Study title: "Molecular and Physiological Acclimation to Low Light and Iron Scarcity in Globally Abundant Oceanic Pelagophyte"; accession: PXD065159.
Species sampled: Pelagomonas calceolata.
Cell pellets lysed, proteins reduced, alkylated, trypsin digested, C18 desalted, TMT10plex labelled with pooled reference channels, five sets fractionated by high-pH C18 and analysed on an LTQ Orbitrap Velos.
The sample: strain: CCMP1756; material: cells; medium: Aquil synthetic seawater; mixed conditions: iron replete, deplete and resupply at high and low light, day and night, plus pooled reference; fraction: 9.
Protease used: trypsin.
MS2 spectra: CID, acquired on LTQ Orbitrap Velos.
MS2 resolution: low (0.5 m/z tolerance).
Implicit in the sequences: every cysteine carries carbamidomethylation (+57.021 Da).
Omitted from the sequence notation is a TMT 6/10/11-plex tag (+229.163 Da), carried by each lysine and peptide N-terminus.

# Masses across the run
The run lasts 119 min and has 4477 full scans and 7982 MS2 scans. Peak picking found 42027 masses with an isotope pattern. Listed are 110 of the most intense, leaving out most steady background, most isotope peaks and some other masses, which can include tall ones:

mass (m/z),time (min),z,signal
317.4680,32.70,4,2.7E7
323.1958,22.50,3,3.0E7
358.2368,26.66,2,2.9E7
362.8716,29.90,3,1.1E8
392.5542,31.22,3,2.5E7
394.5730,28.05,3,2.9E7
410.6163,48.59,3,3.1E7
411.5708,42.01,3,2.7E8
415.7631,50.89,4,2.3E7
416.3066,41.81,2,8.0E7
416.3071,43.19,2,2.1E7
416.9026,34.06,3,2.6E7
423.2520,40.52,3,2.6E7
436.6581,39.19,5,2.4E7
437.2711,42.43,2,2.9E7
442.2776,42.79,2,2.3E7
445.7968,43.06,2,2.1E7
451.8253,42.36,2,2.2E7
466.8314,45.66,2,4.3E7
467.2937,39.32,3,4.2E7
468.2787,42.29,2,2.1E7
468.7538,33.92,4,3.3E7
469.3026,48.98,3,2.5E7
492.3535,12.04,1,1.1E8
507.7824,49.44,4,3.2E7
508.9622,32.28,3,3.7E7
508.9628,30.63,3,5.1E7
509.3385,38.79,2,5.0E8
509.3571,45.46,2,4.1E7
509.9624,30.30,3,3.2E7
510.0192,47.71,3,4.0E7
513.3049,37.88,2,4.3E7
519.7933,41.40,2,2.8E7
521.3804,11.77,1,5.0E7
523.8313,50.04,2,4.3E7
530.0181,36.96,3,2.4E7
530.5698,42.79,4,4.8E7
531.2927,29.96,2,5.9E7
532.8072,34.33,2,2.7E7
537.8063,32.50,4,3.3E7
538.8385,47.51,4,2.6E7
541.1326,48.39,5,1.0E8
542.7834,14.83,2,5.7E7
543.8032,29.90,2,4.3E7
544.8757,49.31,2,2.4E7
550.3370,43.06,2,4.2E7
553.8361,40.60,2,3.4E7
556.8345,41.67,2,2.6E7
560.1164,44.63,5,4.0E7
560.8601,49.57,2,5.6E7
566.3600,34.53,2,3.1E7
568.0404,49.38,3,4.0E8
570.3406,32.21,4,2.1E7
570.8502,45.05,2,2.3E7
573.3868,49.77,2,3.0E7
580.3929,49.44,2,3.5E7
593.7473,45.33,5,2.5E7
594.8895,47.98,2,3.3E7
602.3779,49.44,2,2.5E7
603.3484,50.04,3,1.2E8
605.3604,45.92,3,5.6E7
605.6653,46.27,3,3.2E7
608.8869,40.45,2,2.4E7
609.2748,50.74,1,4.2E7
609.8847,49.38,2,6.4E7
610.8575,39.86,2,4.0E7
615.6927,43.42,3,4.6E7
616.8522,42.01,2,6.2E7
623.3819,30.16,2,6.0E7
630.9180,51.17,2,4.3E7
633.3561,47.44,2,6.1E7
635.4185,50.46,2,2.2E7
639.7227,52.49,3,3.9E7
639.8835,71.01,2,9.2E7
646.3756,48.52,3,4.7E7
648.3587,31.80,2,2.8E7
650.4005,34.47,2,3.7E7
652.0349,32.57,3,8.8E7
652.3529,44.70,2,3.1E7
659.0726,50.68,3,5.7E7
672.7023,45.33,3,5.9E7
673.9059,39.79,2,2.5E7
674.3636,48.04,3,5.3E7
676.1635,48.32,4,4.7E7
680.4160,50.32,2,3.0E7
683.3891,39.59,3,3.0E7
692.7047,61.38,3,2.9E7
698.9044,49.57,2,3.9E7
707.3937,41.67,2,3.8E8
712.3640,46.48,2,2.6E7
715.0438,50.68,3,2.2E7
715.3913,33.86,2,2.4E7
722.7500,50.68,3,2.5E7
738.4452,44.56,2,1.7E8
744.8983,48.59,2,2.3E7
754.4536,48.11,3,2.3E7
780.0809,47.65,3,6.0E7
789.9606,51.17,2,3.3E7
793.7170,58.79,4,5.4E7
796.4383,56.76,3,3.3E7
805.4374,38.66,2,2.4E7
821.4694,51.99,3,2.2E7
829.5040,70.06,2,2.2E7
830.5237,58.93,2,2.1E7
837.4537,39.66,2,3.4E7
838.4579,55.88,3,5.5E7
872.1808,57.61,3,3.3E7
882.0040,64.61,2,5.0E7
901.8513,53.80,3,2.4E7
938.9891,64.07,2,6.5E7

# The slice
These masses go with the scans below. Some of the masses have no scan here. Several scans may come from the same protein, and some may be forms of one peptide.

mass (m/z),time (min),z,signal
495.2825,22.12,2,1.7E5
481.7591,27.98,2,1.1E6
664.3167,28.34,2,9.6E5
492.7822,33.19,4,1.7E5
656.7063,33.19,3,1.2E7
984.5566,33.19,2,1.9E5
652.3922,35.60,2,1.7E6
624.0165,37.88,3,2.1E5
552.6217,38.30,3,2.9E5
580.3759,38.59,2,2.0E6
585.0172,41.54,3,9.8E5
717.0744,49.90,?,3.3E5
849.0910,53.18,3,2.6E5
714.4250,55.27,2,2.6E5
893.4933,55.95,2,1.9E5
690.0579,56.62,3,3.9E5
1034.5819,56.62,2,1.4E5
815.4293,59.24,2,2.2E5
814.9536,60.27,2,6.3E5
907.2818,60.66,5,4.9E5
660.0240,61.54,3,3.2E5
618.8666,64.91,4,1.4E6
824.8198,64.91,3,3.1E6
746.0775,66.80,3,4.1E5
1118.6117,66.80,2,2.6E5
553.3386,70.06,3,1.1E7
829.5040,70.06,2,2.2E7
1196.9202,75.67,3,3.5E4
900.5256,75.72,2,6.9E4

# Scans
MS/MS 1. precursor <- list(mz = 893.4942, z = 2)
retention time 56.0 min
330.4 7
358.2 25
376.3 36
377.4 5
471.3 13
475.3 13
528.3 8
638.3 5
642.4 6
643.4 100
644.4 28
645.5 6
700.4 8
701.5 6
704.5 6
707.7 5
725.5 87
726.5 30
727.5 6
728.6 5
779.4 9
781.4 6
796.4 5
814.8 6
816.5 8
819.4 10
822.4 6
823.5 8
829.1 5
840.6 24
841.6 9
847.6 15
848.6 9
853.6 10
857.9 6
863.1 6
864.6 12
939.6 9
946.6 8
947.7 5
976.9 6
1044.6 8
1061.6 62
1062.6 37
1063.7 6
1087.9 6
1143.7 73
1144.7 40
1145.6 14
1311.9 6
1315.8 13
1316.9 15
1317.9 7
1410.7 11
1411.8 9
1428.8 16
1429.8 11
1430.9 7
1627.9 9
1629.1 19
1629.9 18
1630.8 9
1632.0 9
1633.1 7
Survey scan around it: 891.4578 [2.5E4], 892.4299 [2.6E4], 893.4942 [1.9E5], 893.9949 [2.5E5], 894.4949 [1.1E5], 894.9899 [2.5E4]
Candidates, best first:
* QLGDGFVDSYVK (prob. 99%)
From: Glutamine synthetase (PCAL00307_LOCUS20170, A0A7S4A623)
Assigned peaks:
330.4	a(1)
358.2	b(1)
376.3	y(1)
377.4	y(1) isotope
471.3	b(2)
475.3	y(2)
528.3	b(3)
638.3	y(3)
643.4	b(4)
644.4	b(4) isotope
700.4	b(5)
725.5	y(4)
726.5	y(4) isotope
822.4	y(5)-H2O
823.5	y(5)-NH3
840.6	y(5)
841.6	y(5) isotope
847.6	b(6)
848.6	b(6) isotope
939.6	y(6)
946.6	b(7)
947.7	b(7) isotope
1044.6	b(8)-NH3
1061.6	b(8)
1062.6	b(8) isotope
1143.7	y(8)
1144.7	y(8) isotope
1315.8	y(10)
1410.7	b(11)
1428.8	y(11)
1429.8	y(11) isotope

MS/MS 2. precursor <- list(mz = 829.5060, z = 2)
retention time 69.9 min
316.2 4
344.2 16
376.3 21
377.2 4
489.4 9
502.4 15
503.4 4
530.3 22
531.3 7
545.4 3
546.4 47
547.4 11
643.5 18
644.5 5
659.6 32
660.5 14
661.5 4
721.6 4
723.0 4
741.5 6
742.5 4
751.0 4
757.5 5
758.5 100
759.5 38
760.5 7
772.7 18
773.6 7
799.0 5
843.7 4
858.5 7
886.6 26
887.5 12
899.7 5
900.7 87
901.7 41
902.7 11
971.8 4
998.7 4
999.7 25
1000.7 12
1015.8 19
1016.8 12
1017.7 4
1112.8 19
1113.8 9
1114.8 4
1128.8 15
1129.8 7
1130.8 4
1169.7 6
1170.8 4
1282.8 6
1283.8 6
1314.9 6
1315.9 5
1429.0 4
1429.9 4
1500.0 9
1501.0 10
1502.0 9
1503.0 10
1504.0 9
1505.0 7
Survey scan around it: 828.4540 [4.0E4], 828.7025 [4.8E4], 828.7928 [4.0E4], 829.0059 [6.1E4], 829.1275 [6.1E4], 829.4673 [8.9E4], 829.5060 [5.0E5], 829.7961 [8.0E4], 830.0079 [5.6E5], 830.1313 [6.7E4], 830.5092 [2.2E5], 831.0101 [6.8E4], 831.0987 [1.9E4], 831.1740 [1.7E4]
Candidates, best first:
* NWLDGAIIGLK (prob. 99%)
From: FAS1 domain-containing protein (PECAL_5P12250, A0A8J2SXL5)
Assigned peaks:
316.2	a(1)
344.2	b(1)
376.3	y(1)
377.2	y(1) isotope
489.4	y(2)
502.4	a(2)
530.3	b(2)
531.3	b(2) isotope
546.4	y(3)
547.4	y(3) isotope
643.5	b(3)
644.5	b(3) isotope
659.6	y(4)
660.5	y(4) isotope
741.5	b(4)-NH3
742.5	b(4)-NH3 isotope
758.5	b(4)
759.5	b(4) isotope
772.7	y(5)
773.6	y(5) isotope
843.7	y(6)
858.5	a(6)
886.6	b(6)
887.5	b(6) isotope
900.7	y(7)
901.7	y(7) isotope
998.7	y(8)-NH3
999.7	b(7)
1000.7	b(7) isotope
1015.8	y(8)
1016.8	y(8) isotope
1112.8	b(8)
1113.8	b(8) isotope
1128.8	y(9)
1129.8	y(9) isotope
1169.7	b(9)
1170.8	b(9) isotope
1282.8	b(10)
1314.9	y(10)
1315.9	y(10) isotope

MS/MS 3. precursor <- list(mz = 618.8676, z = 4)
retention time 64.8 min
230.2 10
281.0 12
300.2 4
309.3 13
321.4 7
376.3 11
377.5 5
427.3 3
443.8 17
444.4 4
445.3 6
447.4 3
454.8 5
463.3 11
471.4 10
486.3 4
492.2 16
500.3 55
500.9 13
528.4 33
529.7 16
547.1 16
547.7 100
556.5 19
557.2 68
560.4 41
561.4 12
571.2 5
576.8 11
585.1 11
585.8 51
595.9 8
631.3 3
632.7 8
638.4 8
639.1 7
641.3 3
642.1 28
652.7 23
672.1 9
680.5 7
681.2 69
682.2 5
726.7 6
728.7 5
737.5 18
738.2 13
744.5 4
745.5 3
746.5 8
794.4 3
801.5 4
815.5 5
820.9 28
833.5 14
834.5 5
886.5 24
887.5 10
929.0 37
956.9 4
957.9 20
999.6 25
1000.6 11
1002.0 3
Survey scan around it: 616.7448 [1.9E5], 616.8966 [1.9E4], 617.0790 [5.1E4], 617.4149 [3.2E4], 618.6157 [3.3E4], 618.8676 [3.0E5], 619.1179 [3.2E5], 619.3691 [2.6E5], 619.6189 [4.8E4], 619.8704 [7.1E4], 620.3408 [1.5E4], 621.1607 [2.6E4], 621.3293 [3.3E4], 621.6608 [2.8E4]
Compared with scan 2, the neutral mass is about 814.44 Da heavier. Recurring here: that scan's b(6), b(7) and y(1).
Candidates, best first:
* NWLDGAIIGLKSEGPSK (prob. 99%)
From: FAS1 domain-containing protein (PECAL_5P12250, A0A8J2SXL5)
Assigned peaks:
281.0	y(3)²⁺
309.3	y(4)²⁺
376.3	y(1)
445.3	y(2)-H2O
463.3	y(2)
492.2	y(10)³⁺
500.3	b(7)²⁺
557.2	b(8)²⁺
560.4	y(3)
561.4	y(3) isotope
585.8	b(9)²⁺
595.9	y(7)²⁺
642.1	b(10)²⁺
652.7	y(8)²⁺
672.1	y(9)-H2O²⁺
681.2	y(9)²⁺
737.5	y(10)²⁺
746.5	y(5)
833.5	y(6)
834.5	y(6) isotope
886.5	b(6)
887.5	b(6) isotope
929.0	b(13)²⁺
999.6	b(7)
1000.6	b(7) isotope

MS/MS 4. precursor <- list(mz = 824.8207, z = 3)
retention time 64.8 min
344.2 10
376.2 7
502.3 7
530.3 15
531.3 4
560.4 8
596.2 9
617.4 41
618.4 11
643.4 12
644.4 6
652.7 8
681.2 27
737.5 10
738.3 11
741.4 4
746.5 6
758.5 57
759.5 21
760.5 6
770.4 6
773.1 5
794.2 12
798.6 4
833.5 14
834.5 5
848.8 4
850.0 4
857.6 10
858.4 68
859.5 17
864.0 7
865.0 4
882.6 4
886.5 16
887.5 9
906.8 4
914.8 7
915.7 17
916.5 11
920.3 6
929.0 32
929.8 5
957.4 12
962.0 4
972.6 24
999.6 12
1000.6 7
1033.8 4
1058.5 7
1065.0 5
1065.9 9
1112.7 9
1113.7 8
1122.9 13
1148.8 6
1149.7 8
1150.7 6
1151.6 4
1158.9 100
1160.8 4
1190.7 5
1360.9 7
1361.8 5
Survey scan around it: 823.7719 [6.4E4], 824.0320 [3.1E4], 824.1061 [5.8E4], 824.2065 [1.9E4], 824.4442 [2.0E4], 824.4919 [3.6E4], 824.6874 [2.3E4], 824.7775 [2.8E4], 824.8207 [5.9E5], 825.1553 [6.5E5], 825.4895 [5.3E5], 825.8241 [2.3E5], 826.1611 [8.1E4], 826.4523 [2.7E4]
Same neutral mass as scan 3, at another charge and at about the same time. Recurring here: that scan's b(13)²⁺, y(1), y(3), y(5), y(6), y(7)²⁺, y(9)²⁺ and y(10)²⁺.
Candidates, best first:
* NWLDGAIIGLKSEGPSK (prob. 99%)
From: FAS1 domain-containing protein (PECAL_5P12250, A0A8J2SXL5)
Assigned peaks:
344.2	b(1)
376.2	y(1)
502.3	a(2)
530.3	b(2)
531.3	b(2) isotope
560.4	y(3)
596.2	y(7)²⁺
617.4	y(4)
618.4	y(4) isotope
643.4	b(3)
644.4	b(3) isotope
681.2	y(9)²⁺
737.5	y(10)²⁺
741.4	b(4)-NH3
746.5	y(5)
758.5	b(4)
759.5	b(4) isotope
794.2	y(11)²⁺
833.5	y(6)
834.5	y(6) isotope
858.4	y(13)²⁺
864.0	b(12)²⁺
886.5	b(6)
887.5	b(6) isotope
915.7	y(14)²⁺
929.0	b(13)²⁺
957.4	b(14)²⁺
999.6	b(7)
1000.6	b(7) isotope
1112.7	b(8)
1190.7	y(7)
1360.9	y(9)
1361.8	y(9) isotope

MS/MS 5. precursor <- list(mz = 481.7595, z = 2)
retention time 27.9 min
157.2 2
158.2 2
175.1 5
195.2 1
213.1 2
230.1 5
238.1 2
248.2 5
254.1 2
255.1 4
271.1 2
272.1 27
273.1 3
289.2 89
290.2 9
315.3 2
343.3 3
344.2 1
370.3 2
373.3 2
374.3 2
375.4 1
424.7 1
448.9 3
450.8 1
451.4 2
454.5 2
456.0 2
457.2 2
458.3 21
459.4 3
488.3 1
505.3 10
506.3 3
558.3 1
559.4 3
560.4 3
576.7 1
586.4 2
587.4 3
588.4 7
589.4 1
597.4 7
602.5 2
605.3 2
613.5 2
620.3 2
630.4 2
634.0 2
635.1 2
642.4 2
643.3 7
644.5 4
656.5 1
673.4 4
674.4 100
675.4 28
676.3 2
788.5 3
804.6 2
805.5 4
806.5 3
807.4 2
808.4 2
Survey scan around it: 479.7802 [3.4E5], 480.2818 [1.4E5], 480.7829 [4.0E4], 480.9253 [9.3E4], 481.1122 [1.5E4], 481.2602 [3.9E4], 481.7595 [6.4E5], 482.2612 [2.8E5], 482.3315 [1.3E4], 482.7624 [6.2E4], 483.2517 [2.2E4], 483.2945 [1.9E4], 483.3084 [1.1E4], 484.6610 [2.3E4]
Candidates, best first:
* LDDTGGR (prob. 35%)
* LDTDGGR (prob. 25%)
* none of these (prob. 40%)
The peaks leave doubt about the order of one residue pair.
From: Uncharacterized protein (PECAL_5P14780, A0A8J2X1B2), if the peptide is right
Assigned peaks (best match):
175.1	y(1)
271.1	y(3)-H2O
272.1	y(3)-NH3
289.2	y(3)
343.3	b(1)
458.3	b(2)
459.4	b(2) isotope
505.3	y(5)
506.3	y(5) isotope
620.3	y(6)
674.4	b(4)
675.4	b(4) isotope
788.5	b(6)

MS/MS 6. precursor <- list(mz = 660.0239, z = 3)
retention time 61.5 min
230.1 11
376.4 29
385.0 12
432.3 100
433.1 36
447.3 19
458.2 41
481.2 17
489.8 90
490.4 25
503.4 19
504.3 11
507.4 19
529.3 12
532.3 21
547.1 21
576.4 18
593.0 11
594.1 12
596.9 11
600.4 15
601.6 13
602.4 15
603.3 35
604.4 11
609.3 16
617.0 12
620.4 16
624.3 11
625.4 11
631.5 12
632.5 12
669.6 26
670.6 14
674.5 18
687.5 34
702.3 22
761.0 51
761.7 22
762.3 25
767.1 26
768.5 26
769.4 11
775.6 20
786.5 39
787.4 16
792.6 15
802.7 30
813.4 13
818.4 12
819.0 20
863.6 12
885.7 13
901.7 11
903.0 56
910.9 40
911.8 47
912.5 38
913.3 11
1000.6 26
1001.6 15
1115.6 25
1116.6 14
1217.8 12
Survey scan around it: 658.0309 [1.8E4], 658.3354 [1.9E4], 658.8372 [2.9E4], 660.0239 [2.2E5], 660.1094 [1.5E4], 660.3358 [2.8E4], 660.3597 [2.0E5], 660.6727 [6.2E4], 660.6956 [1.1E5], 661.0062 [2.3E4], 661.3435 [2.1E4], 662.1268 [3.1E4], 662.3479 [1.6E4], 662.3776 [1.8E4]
Candidates, best first:
* IDAASVVDDATAAAFRR (prob. 99%)
From: Glutamine synthetase (PCAL00307_LOCUS20170, A0A7S4A623)
Assigned peaks:
432.3	y(8)²⁺
458.2	b(2)
489.8	y(9)²⁺
529.3	b(3)
532.3	y(4)-NH3
594.1	b(10)²⁺
596.9	y(11)²⁺
600.4	b(4)
602.4	y(5)-H2O
603.3	y(5)-NH3
604.4	y(5)-NH3 isotope
620.4	y(5)
687.5	b(5)
761.0	y(15)²⁺
768.5	b(6)-H2O
769.4	b(6)-H2O isotope
786.5	b(6)
787.4	b(6) isotope
792.6	y(7)
818.4	y(16)²⁺
863.6	y(8)
1000.6	b(8)
1001.6	b(8) isotope
1115.6	b(9)
1116.6	b(9) isotope

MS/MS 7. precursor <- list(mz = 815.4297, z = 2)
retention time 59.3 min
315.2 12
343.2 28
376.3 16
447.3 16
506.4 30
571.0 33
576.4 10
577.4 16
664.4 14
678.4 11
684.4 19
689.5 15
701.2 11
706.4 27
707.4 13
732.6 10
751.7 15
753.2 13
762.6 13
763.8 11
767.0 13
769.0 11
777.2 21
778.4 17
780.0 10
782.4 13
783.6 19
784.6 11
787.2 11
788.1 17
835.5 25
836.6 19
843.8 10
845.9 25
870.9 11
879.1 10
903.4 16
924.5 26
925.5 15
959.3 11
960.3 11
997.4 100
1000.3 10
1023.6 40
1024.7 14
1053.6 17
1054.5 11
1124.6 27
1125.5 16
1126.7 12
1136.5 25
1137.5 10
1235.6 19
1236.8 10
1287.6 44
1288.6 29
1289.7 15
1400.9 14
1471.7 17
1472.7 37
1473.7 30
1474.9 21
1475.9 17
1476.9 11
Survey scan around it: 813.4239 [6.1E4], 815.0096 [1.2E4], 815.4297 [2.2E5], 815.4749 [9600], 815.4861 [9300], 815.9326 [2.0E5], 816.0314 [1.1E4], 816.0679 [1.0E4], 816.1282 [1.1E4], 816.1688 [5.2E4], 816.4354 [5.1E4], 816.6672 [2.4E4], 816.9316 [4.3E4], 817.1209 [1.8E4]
Candidates, best first:
* LYAEEMGIVYGR (prob. 99%)
From: NAD-dependent epimerase/dehydratase domain-containing protein (PECAL_6P01880, A0A8J2X357)
Assigned peaks:
315.2	a(1)
343.2	b(1)
506.4	b(2)
577.4	b(3)
664.4	y(6)
678.4	a(4)
706.4	b(4)
707.4	b(4) isotope
835.5	b(5)
924.5	y(8)
925.5	y(8) isotope
1023.6	b(7)
1024.7	b(7) isotope
1053.6	y(9)
1054.5	y(9) isotope
1124.6	y(10)
1125.5	y(10) isotope
1136.5	b(8)
1137.5	b(8) isotope
1235.6	b(9)
1236.8	b(9) isotope
1287.6	y(11)
1288.6	y(11) isotope

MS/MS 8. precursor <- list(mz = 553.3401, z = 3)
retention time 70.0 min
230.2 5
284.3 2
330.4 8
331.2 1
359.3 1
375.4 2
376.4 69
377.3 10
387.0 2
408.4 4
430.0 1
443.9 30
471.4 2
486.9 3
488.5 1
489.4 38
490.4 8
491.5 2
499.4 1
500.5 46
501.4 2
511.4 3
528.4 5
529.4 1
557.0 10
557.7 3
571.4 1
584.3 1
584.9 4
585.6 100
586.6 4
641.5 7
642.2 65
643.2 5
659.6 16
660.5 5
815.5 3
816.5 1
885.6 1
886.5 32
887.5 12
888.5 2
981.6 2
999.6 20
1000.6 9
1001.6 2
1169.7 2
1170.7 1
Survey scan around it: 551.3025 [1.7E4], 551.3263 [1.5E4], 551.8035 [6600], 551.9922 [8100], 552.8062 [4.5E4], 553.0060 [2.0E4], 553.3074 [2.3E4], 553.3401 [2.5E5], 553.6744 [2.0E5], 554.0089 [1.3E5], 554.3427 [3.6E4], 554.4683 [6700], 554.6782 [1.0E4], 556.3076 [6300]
Same neutral mass as scan 2, at another charge and at about the same time. Recurring here: that scan's b(6), b(7), b(9), y(1), y(2) and y(4).
Candidates, best first:
* NWLDGAIIGLK (prob. 99%)
From: FAS1 domain-containing protein (PECAL_5P12250, A0A8J2SXL5)
Assigned peaks:
330.4	y(4)²⁺
376.4	y(1)
377.3	y(1) isotope
387.0	y(5)²⁺
408.4	b(5)²⁺
443.9	b(6)²⁺
489.4	y(2)
490.4	y(2) isotope
500.5	b(7)²⁺
528.4	y(3)-H2O
529.4	y(3)-H2O isotope
557.0	b(8)²⁺
585.6	b(9)²⁺
641.5	y(4)-H2O
642.2	b(10)²⁺
659.6	y(4)
660.5	y(4) isotope
815.5	b(5)
816.5	b(5) isotope
886.5	b(6)
887.5	b(6) isotope
999.6	b(7)
1000.6	b(7) isotope
1169.7	b(9)
1170.7	b(9) isotope

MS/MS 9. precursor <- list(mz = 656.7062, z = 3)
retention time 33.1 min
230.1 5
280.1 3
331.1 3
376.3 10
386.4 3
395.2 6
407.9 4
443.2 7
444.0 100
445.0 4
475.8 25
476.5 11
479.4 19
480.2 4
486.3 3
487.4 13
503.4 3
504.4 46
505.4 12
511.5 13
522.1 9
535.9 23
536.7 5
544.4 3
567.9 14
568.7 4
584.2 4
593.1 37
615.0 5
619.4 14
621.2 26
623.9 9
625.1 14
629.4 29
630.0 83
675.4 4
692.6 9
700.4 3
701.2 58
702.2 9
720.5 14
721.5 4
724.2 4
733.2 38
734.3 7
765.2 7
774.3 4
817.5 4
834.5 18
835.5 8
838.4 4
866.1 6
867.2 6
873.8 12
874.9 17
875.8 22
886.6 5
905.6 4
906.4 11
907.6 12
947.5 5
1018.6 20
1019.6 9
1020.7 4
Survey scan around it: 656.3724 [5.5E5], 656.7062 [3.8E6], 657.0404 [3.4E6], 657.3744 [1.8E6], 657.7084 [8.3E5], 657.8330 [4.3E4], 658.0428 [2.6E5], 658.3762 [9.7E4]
Candidates, best first:
* KTM(ox)DALNTDQK (prob. 99%)
From: FAS1 domain-containing protein (PECAL_5P12250, A0A8J2SXL5)
Assigned peaks:
376.3	y(1)
475.8	b(4)²⁺
486.3	y(2)-H2O
487.4	y(2)-NH3
504.4	y(2)
505.4	y(2) isotope
511.5	b(5)²⁺
619.4	y(3)
625.1	b(7)²⁺
675.4	b(8)²⁺
720.5	y(4)
721.5	y(4) isotope
733.2	b(9)²⁺
834.5	y(5)
947.5	y(6)
1018.6	y(7)
1019.6	y(7) isotope

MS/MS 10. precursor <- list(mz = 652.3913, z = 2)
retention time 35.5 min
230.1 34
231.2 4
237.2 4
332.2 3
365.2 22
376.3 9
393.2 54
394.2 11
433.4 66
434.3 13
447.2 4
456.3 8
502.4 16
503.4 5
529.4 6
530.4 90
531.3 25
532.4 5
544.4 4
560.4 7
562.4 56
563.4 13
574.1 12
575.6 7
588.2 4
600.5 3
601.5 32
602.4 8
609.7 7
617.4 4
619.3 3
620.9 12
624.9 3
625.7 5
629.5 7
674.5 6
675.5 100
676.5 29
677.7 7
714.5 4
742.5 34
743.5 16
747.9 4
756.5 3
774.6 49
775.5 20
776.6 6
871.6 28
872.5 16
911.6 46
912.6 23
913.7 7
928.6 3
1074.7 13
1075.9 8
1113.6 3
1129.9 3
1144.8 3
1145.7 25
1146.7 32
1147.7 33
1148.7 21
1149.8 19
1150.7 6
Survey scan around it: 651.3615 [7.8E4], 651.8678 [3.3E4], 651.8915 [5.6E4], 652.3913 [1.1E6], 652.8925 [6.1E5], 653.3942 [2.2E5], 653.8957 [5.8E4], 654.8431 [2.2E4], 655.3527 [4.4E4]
Candidates, best first:
* YHVIEGK (prob. 99%)
From: FAS1 domain-containing protein (PECAL_5P12250, A0A8J2SXL5)
Assigned peaks:
365.2	a(1)
376.3	y(1)
393.2	b(1)
394.2	b(1) isotope
433.4	y(2)
434.3	y(2) isotope
456.3	y(6)²⁺
502.4	a(2)
530.4	b(2)
531.3	b(2) isotope
544.4	y(3)-H2O
562.4	y(3)
563.4	y(3) isotope
601.5	a(3)
629.5	b(3)
675.5	y(4)
676.5	y(4) isotope
714.5	a(4)
742.5	b(4)
743.5	b(4) isotope
756.5	y(5)-H2O
774.6	y(5)
775.5	y(5) isotope
871.6	b(5)
872.5	b(5) isotope
911.6	y(6)
912.6	y(6) isotope
928.6	b(6)

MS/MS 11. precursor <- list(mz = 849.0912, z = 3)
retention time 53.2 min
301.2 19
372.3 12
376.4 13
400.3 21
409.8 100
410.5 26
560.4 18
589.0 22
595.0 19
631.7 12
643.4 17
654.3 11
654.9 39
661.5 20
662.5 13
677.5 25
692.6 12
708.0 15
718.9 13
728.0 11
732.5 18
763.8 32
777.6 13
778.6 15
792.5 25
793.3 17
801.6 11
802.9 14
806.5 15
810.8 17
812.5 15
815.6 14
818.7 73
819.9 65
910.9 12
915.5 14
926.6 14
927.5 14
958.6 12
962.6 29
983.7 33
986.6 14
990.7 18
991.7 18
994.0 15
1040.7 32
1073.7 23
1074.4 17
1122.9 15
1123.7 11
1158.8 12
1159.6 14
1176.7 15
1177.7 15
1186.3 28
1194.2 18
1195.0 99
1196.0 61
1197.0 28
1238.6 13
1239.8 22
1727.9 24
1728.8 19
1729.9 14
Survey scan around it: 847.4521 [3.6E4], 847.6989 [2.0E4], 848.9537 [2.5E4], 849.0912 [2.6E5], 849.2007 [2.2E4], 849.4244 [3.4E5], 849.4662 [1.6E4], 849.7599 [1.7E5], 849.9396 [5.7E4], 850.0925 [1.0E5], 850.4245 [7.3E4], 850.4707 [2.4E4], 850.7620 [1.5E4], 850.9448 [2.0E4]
Candidates, best first:
* AVCATTEFEMWGDGKQTR (prob. 99%)
From: NAD-dependent epimerase/dehydratase domain-containing protein (PECAL_6P01880, A0A8J2X357)
Assigned peaks:
301.2	b(1)
400.3	b(2)
409.8	y(5)²⁺
560.4	b(3)
589.0	y(8)²⁺
654.3	y(9)²⁺
718.9	y(10)²⁺
732.5	b(5)
778.6	b(11)²⁺
792.5	y(11)²⁺
801.6	y(5)-NH3
815.6	b(6)-H2O
818.7	y(5)
962.6	b(7)
990.7	y(7)
994.0	y(15)²⁺
1073.7	y(16)²⁺
1158.8	y(8)-H2O
1159.6	y(8)-NH3
1176.7	y(8)
1186.3	b(17)²⁺
1238.6	b(9)
1727.9	b(13)
1728.8	b(13) isotope

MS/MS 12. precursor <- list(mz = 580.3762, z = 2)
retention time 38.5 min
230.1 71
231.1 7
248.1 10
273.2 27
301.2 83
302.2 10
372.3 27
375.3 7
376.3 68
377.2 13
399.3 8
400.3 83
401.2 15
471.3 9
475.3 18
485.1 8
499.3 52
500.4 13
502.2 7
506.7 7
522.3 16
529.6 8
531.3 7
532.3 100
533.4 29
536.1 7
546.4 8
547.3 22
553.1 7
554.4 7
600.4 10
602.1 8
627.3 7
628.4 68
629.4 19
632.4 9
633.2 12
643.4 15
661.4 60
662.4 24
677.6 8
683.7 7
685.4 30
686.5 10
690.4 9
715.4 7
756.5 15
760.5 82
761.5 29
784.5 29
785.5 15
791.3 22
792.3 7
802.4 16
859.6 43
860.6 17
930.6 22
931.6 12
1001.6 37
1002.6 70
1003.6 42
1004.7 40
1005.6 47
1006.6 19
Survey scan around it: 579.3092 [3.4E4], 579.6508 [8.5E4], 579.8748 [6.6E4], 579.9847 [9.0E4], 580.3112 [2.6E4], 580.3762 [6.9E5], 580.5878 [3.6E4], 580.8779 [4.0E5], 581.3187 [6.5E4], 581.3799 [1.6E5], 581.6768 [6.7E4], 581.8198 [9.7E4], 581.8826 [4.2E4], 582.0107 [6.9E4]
Candidates, best first:
* AVVEGVK (prob. 99%)
From: Uncharacterized protein (PCAL00307_LOCUS2470, A0A7S3ZLJ9)
Assigned peaks:
273.2	a(1)
301.2	b(1)
372.3	a(2)
376.3	y(1)
377.2	y(1) isotope
400.3	b(2)
401.2	b(2) isotope
471.3	a(3)
475.3	y(2)
499.3	b(3)
500.4	b(3) isotope
532.3	y(3)
533.4	y(3) isotope
600.4	a(4)
628.4	b(4)
629.4	b(4) isotope
643.4	y(4)-H2O
661.4	y(4)
662.4	y(4) isotope
685.4	b(5)
686.5	b(5) isotope
756.5	a(6)
760.5	y(5)
761.5	y(5) isotope
784.5	b(6)
785.5	b(6) isotope
859.6	y(6)
860.6	y(6) isotope

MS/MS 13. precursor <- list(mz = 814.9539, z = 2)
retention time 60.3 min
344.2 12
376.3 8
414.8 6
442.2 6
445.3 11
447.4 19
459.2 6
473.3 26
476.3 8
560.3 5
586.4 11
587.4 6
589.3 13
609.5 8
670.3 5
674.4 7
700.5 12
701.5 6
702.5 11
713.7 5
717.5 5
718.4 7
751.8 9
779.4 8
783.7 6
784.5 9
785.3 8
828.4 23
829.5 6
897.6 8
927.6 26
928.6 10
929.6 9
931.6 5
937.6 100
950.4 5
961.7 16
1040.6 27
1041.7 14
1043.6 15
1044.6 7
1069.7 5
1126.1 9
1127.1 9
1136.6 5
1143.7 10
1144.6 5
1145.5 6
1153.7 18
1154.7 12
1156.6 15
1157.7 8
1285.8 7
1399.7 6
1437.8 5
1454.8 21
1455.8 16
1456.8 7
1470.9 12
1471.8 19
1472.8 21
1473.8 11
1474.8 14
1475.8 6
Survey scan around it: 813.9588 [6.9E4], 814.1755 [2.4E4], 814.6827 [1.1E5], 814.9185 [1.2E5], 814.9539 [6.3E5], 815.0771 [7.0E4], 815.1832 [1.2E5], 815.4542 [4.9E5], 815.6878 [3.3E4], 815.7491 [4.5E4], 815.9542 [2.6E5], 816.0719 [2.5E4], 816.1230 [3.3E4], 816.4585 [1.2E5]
Candidates, best first:
* NELNQVILWDR (prob. 99%)
From: Signal peptidase complex subunit 3 (PCAL00307_LOCUS8681, A0A6S8TSN0)
Assigned peaks:
344.2	b(1)
445.3	a(2)
459.2	y(3)-NH3
473.3	b(2)
476.3	y(3)
586.4	b(3)
589.3	y(4)
700.5	b(4)
701.5	b(4) isotope
702.5	y(5)
784.5	y(6)-NH3
828.4	b(5)
829.5	b(5) isotope
927.6	b(6)
928.6	b(6) isotope
929.6	y(7)
1040.6	b(7)
1041.7	b(7) isotope
1043.6	y(8)
1044.6	y(8) isotope
1136.6	b(8)-NH3
1153.7	b(8)
1154.7	b(8) isotope
1156.6	y(9)
1157.7	y(9) isotope
1285.8	y(10)
1437.8	b(10)-NH3
1454.8	b(10)
1455.8	b(10) isotope

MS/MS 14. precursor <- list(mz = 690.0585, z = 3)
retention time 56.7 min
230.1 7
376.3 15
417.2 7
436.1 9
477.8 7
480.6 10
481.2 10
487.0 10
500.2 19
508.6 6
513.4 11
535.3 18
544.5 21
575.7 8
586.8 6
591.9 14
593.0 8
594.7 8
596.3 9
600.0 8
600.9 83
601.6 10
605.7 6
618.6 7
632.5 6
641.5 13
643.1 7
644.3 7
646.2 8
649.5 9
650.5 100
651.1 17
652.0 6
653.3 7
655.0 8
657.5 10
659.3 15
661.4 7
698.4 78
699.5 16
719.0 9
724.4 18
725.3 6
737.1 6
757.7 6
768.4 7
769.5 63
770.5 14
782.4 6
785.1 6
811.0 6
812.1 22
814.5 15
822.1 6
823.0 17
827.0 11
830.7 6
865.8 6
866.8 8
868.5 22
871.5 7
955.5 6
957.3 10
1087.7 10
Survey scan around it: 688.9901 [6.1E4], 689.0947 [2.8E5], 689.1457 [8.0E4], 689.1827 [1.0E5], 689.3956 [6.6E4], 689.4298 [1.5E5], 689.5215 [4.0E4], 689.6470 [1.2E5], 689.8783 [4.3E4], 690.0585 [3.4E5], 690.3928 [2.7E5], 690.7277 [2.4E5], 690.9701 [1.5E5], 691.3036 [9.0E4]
Candidates, best first:
* ALVTAEGTDLVAPALNQR (prob. 99%)
From: Uncharacterized protein (PECAL_3P16510, A0A8J2SRM6)
Assigned peaks:
417.2	y(3)
487.0	b(8)²⁺
513.4	b(3)
535.3	b(9)-H2O²⁺
544.5	b(9)²⁺
591.9	b(10)-H2O²⁺
600.9	b(10)²⁺
641.5	b(11)-H2O²⁺
650.5	b(11)²⁺
657.5	a(5)
698.4	y(6)
699.5	y(6) isotope
719.0	y(14)-H2O²⁺
769.5	y(7)
770.5	y(7) isotope
814.5	b(6)
868.5	y(8)
871.5	b(7)
1087.7	b(9)

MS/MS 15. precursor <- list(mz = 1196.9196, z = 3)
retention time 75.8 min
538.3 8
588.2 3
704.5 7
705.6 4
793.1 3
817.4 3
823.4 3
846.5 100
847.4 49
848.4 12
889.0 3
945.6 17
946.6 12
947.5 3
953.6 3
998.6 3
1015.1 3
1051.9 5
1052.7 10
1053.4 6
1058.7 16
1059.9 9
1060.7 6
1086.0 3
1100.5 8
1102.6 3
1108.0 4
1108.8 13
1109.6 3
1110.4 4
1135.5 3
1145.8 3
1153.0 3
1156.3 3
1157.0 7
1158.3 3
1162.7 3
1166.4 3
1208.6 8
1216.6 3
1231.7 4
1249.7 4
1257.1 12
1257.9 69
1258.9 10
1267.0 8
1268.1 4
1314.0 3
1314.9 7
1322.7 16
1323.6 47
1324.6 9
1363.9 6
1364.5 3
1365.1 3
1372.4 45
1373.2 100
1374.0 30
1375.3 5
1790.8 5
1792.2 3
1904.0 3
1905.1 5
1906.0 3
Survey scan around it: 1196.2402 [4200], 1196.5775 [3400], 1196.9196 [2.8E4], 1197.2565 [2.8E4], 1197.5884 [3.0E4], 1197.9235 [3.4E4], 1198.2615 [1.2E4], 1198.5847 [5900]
Candidates, best first:
* SSNWPSDVECDNGIIQAIDTVLVPGAYEGPR (prob. 90%)
From: FAS1 domain-containing protein (PECAL_5P12250, A0A8J2SXL5)
Assigned peaks:
704.5	b(4)
705.6	b(4) isotope
846.5	y(8)
847.4	y(8) isotope
945.6	y(9)
946.6	y(9) isotope
1058.7	y(10)
1059.9	y(10) isotope
1102.6	b(8)
1108.8	b(18)²⁺
1216.6	b(20)²⁺
1231.7	b(9)
1257.1	b(21)-H2O²⁺
1322.7	b(22)²⁺
1372.4	b(23)²⁺
1790.8	b(14)
1904.0	b(15)

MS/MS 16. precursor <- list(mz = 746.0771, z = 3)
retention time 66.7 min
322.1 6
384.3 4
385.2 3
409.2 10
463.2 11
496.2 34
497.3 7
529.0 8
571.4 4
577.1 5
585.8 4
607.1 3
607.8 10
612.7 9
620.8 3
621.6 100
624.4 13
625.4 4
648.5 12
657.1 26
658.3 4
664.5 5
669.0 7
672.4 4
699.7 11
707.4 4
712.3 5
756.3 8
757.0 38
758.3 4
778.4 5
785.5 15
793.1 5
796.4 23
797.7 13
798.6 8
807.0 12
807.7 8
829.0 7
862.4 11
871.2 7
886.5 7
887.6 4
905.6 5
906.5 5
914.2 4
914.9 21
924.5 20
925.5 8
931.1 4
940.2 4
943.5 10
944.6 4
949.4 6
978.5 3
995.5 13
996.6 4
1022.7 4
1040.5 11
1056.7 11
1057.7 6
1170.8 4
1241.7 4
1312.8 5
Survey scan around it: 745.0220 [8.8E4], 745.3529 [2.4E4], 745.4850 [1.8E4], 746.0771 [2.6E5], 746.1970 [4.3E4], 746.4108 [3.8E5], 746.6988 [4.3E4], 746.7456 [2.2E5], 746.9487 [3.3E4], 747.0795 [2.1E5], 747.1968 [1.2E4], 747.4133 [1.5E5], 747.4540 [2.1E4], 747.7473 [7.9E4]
Candidates, best first:
* ILDTLTGLNAAQATQSSFR (prob. 99%)
From: ATP-dependent protease ATPase subunit HslU (PECAL_1P20730, A0A8J2WET5)
Assigned peaks:
322.1	y(2)
409.2	y(3)
496.2	y(4)
497.3	y(4) isotope
529.0	b(8)²⁺
571.4	b(3)
585.8	b(9)²⁺
621.6	b(10)²⁺
624.4	y(5)
625.4	y(5) isotope
657.1	b(11)²⁺
672.4	b(4)
707.4	y(6)-H2O
778.4	y(7)-H2O
785.5	b(5)
796.4	y(7)
807.0	b(14)²⁺
871.2	b(15)²⁺
886.5	b(6)
887.6	b(6) isotope
905.6	b(16)-H2O²⁺
914.9	b(16)²⁺
924.5	y(8)
925.5	y(8) isotope
943.5	b(7)
944.6	b(7) isotope
978.5	y(9)-NH3
995.5	y(9)
996.6	y(9) isotope
1056.7	b(8)
1057.7	b(8) isotope
1170.8	b(9)
1241.7	b(10)
1312.8	b(11)

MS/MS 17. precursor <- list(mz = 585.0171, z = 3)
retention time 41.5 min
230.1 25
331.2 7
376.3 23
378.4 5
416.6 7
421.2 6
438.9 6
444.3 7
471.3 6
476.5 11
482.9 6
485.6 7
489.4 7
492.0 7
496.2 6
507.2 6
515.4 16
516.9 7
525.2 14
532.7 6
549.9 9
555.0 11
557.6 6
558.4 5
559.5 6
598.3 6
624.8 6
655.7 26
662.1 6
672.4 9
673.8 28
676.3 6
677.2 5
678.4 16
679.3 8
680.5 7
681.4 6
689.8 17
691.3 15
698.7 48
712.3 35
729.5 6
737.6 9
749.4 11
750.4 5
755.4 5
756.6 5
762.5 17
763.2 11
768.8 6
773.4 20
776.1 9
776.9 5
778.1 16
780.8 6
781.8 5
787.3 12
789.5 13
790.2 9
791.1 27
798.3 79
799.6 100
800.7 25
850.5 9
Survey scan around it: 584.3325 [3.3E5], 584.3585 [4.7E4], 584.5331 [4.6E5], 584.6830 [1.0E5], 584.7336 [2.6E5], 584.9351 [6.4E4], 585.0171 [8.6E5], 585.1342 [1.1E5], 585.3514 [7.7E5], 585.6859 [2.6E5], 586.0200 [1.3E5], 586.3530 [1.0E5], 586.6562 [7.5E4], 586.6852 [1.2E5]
Candidates, best first:
* TLNGGTLTAYRK (prob. 99%)
From: FAS1 domain-containing protein (PECAL_5P12250, A0A8J2SXL5)
Assigned peaks:
331.2	b(1)
376.3	y(1)
444.3	b(2)
515.4	y(2)-NH3
655.7	y(10)²⁺
672.4	b(5)
678.4	y(3)-NH3
679.3	y(3)-NH3 isotope
689.8	b(11)²⁺
712.3	y(11)²⁺
749.4	y(4)-NH3
750.4	y(4)-NH3 isotope
755.4	b(6)-H2O
773.4	b(6)
850.5	y(5)-NH3

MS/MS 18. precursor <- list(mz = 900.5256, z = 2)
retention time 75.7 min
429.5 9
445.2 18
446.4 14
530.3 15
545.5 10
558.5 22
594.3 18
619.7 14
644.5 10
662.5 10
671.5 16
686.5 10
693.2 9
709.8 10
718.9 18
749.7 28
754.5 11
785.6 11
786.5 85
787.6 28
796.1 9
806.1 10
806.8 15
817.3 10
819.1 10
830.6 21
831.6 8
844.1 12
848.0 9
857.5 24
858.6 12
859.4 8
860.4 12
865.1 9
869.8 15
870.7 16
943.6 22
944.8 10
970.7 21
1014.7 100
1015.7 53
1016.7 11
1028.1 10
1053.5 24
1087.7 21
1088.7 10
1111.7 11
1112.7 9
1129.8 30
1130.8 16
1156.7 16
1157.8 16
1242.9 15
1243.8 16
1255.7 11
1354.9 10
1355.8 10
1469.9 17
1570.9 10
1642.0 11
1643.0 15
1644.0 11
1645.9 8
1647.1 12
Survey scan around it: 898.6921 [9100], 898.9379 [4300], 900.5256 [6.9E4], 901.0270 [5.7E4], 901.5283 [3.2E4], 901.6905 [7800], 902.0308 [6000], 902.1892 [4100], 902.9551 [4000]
Candidates, best first:
* TNLLDALGEVVTLGR (prob. 99%)
From: Uncharacterized protein (PCAL00307_LOCUS10075, A0A7S4E6Z1)
Assigned peaks:
445.2	b(2)
446.4	y(4)
530.3	a(3)
545.5	y(5)
558.5	b(3)
644.5	y(6)
671.5	b(4)
786.5	b(5)
787.6	b(5) isotope
830.6	y(8)
831.6	y(8) isotope
857.5	b(6)
858.6	b(6) isotope
943.6	y(9)
944.8	y(9) isotope
970.7	b(7)
1014.7	y(10)
1015.7	y(10) isotope
1111.7	y(11)-H2O
1129.8	y(11)
1130.8	y(11) isotope
1156.7	b(9)
1242.9	y(12)
1255.7	b(10)
1354.9	b(11)
1355.8	y(13)
1469.9	y(14)

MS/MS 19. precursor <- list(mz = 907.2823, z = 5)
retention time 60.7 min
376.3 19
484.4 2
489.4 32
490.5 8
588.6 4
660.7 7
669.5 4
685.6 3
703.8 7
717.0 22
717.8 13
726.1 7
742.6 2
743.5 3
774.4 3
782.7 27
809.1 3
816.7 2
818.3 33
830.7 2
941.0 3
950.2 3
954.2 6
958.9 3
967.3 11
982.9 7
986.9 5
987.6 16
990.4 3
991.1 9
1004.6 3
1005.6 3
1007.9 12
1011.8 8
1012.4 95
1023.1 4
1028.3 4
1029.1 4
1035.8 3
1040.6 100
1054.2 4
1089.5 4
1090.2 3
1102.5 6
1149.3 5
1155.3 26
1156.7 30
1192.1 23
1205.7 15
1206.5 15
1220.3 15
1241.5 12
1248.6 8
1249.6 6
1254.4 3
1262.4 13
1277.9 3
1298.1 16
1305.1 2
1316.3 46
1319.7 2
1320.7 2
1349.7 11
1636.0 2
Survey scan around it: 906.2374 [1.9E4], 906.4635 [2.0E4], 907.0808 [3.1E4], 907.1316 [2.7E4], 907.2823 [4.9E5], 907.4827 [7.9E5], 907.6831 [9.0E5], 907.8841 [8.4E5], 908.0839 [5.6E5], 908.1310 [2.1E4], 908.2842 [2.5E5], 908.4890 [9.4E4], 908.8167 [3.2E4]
Candidates, best first:
* EGVDLSGGEYTLLAPANSAFDKHNN(deam)EVGTPITADVLK as its M+1 isotope (prob. 35%)
* EGVDLSGGEYTLLAPANSAFDKHN(deam)NEVGTPITADVLK as its M+1 isotope (prob. 35%)
* EGVDLSGGEYTLLAPAN(deam)SAFDKHNNEVGTPITADVLK as its M+1 isotope (prob. 15%)
From: FAS1 domain-containing protein (PECAL_5P12250, A0A8J2SXL5)
Assigned peaks (best match):
376.3	y(1)
489.4	y(2)
490.5	y(2) isotope
685.6	y(4)-H2O
743.5	b(5)
774.4	y(5)
782.7	b(13)²⁺
818.3	b(14)²⁺
990.4	y(24)³⁺
1029.1	b(19)-H2O²⁺
1102.5	b(20)-H2O²⁺
1220.3	y(18)-H2O²⁺
1319.7	b(11)-H2O

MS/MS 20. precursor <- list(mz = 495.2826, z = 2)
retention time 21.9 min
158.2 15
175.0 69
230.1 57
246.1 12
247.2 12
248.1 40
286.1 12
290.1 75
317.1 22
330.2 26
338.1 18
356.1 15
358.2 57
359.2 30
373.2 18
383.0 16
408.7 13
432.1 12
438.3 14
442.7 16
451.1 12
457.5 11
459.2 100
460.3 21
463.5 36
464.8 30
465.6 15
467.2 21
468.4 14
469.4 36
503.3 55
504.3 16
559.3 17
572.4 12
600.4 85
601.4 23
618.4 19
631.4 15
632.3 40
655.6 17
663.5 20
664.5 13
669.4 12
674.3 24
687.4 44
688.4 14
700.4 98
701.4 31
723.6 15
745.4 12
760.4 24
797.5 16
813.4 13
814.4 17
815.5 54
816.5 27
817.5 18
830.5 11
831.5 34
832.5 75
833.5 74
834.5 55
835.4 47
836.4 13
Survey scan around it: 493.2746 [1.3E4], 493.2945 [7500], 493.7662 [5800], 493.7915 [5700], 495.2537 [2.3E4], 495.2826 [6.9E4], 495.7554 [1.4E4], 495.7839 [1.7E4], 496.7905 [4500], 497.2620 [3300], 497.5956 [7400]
Candidates, best first:
* QTVEGAR (prob. 70%)
* none of these (prob. 30%)
Assigned peaks:
175.0	y(1)
246.1	y(2)
286.1	y(3)-NH3
330.2	a(1)
358.2	b(1)
432.1	y(4)
459.2	b(2)
460.3	b(2) isotope
632.3	y(6)
669.4	b(4)-H2O
687.4	b(4)
688.4	b(4) isotope
797.5	b(6)-H2O
815.5	b(6)
816.5	b(6) isotope

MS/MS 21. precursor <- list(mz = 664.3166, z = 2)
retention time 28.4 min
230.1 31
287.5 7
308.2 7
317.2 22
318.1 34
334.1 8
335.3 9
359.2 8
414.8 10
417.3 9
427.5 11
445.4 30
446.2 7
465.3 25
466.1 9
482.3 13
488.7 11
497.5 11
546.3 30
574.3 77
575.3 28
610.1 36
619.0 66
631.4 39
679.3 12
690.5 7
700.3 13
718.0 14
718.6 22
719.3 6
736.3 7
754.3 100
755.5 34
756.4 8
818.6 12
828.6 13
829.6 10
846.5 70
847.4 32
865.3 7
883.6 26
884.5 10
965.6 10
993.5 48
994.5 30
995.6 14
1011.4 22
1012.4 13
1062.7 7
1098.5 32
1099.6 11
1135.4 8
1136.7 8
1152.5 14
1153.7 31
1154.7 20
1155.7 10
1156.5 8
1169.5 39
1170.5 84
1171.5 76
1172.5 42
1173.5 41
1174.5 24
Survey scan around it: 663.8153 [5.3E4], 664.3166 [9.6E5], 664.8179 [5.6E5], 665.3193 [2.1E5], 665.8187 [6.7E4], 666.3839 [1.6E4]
Candidates, best first:
* SQEGSQFCR (prob. 99%)
From: Eukaryotic peptide chain release factor subunit 1 (PECAL_2P19350, A0A8J2SAF2)
Assigned peaks:
317.2	b(1)
335.3	y(2)
417.3	a(2)
427.5	b(2)-H2O
445.4	b(2)
446.2	b(2) isotope
465.3	y(3)-NH3
466.1	y(3)-NH3 isotope
482.3	y(3)
546.3	a(3)
574.3	b(3)
575.3	b(3) isotope
610.1	y(4)
631.4	b(4)
679.3	y(5)-H2O
690.5	a(5)
700.3	b(5)-H2O
718.6	b(5)
736.3	y(6)-H2O
754.3	y(6)
755.5	y(6) isotope
828.6	b(6)-H2O
846.5	b(6)
847.4	b(6) isotope
865.3	y(7)-H2O
883.6	y(7)
884.5	y(7) isotope
993.5	b(7)
994.5	b(7) isotope
1011.4	y(8)
1012.4	y(8) isotope
1135.4	b(8)-H2O
1136.7	b(8)-NH3
1153.7	b(8)
1154.7	b(8) isotope

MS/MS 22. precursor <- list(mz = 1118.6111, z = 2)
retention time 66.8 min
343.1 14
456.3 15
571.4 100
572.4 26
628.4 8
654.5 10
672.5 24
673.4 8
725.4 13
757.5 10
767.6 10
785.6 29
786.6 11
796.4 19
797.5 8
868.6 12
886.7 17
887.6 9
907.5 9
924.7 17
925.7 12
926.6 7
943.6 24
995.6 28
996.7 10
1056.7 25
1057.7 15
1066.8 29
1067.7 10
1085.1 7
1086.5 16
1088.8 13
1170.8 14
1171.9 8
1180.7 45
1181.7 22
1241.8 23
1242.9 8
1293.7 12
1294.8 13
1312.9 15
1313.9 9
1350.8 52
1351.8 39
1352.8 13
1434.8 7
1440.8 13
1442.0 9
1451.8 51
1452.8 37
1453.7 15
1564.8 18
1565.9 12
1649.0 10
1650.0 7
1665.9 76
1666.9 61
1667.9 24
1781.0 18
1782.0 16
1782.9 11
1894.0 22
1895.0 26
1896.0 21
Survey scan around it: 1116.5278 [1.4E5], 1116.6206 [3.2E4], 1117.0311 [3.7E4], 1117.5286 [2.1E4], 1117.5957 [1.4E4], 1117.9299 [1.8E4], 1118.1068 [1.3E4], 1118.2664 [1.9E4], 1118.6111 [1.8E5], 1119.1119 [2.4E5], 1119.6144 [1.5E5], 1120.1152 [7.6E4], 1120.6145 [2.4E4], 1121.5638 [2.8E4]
The same neutral mass as scan 16, at another charge and at about the same time. The peaks in common include scan 16's b(7), b(8), b(9), b(10), b(11), y(7), y(8) and y(9).
Candidates, best first:
* ILDTLTGLNAAQATQSSFR (prob. 99%)
From: ATP-dependent protease ATPase subunit HslU (PECAL_1P20730, A0A8J2WET5)
Assigned peaks:
456.3	b(2)
571.4	b(3)
572.4	b(3) isotope
654.5	b(4)-H2O
672.5	b(4)
673.4	b(4) isotope
725.4	y(6)
757.5	a(5)
767.6	b(5)-H2O
785.6	b(5)
786.6	b(5) isotope
796.4	y(7)
797.5	y(7) isotope
868.6	b(6)-H2O
886.7	b(6)
887.6	b(6) isotope
907.5	y(8)-NH3
924.7	y(8)
943.6	b(7)
995.6	y(9)
996.7	y(9) isotope
1056.7	b(8)
1057.7	b(8) isotope
1170.8	b(9)
1171.9	b(9) isotope
1180.7	y(11)
1181.7	y(11) isotope
1241.8	b(10)
1242.9	b(10) isotope
1293.7	y(12)
1294.8	b(11)-H2O
1312.9	b(11)
1313.9	b(11) isotope
1350.8	y(13)
1351.8	y(13) isotope
1434.8	y(14)-NH3
1440.8	b(12)
1442.0	b(12) isotope
1451.8	y(14)
1452.8	y(14) isotope
1564.8	y(15)
1565.9	y(15) isotope
1649.0	y(16)-NH3
1650.0	y(16)-NH3 isotope
1665.9	y(16)
1666.9	y(16) isotope
1781.0	y(17)
1782.0	y(17) isotope
1894.0	y(18)
1895.0	y(18) isotope

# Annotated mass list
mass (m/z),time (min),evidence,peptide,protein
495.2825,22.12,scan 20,QTVEGAR (uncertain),-
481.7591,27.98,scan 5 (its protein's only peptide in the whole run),LDDTGGR (only a guess),"Uncharacterized protein (A0A8J2X1B2), if the peptide is right (rests on one peptide)"
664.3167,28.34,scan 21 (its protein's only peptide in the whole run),SQEGSQFCR,Eukaryotic peptide chain release factor subunit 1 (A0A8J2SAF2) (rests on one peptide)
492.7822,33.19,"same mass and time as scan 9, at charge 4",KTM(ox)DALNTDQK,FAS1 domain-containing protein (A0A8J2SXL5)
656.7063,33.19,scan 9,KTM(ox)DALNTDQK,FAS1 domain-containing protein (A0A8J2SXL5)
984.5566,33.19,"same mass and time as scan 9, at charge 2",KTM(ox)DALNTDQK,FAS1 domain-containing protein (A0A8J2SXL5)
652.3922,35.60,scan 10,YHVIEGK,FAS1 domain-containing protein (A0A8J2SXL5)
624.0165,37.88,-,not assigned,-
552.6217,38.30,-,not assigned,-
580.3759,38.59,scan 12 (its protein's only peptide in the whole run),AVVEGVK,Uncharacterized protein (A0A7S3ZLJ9) (rests on one peptide)
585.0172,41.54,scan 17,TLNGGTLTAYRK,FAS1 domain-containing protein (A0A8J2SXL5)
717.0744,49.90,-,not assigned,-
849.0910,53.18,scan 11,AVCATTEFEMWGDGKQTR,NAD-dependent epimerase/dehydratase domain-containing protein (A0A8J2X357)
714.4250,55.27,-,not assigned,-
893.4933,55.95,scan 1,QLGDGFVDSYVK,Glutamine synthetase (A0A7S4A623)
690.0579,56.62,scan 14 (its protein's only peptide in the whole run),ALVTAEGTDLVAPALNQR,Uncharacterized protein (A0A8J2SRM6) (rests on one peptide)
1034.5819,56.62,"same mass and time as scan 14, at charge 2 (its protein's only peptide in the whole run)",ALVTAEGTDLVAPALNQR,Uncharacterized protein (A0A8J2SRM6) (rests on one peptide)
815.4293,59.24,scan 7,LYAEEMGIVYGR,NAD-dependent epimerase/dehydratase domain-containing protein (A0A8J2X357)
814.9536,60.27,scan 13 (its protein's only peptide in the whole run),NELNQVILWDR,Signal peptidase complex subunit 3 (A0A6S8TSN0) (rests on one peptide)
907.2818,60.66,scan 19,EGVDLSGGEYTLLAPANSAFDKHNN(deam)EVGTPITADVLK as its M+1 isotope (uncertain),FAS1 domain-containing protein (A0A8J2SXL5)
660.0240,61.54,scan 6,IDAASVVDDATAAAFRR,Glutamine synthetase (A0A7S4A623)
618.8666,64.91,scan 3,NWLDGAIIGLKSEGPSK,FAS1 domain-containing protein (A0A8J2SXL5)
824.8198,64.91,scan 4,NWLDGAIIGLKSEGPSK,FAS1 domain-containing protein (A0A8J2SXL5)
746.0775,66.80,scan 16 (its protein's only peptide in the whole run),ILDTLTGLNAAQATQSSFR,ATP-dependent protease ATPase subunit HslU (A0A8J2WET5) (rests on one peptide)
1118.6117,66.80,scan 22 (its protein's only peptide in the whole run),ILDTLTGLNAAQATQSSFR,ATP-dependent protease ATPase subunit HslU (A0A8J2WET5) (rests on one peptide)
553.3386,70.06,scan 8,NWLDGAIIGLK,FAS1 domain-containing protein (A0A8J2SXL5)
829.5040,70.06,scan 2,NWLDGAIIGLK,FAS1 domain-containing protein (A0A8J2SXL5)
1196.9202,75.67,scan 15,SSNWPSDVECDNGIIQAIDTVLVPGAYEGPR,FAS1 domain-containing protein (A0A8J2SXL5)
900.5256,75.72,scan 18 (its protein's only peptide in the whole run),TNLLDALGEVVTLGR,Uncharacterized protein (A0A7S4E6Z1) (rests on one peptide)

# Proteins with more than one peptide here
- Scans 1 and 6: 2 peptides of Glutamine synthetase (PCAL00307_LOCUS20170, A0A7S4A623). These scans cover residues 35-51 and 740-751 of its 775 residues.
- Scans 2, 3, 4, 8, 9, 10, 15, 17 and 19: 7 peptides of FAS1 domain-containing protein (PECAL_5P12250, A0A8J2SXL5). These scans cover residues 168-234 and 238-285 of its 285 residues.
- Scans 7 and 11: 2 peptides of NAD-dependent epimerase/dehydratase domain-containing protein (PECAL_6P01880, A0A8J2X357). These scans cover residues 169-180 and 216-233 of its 368 residues.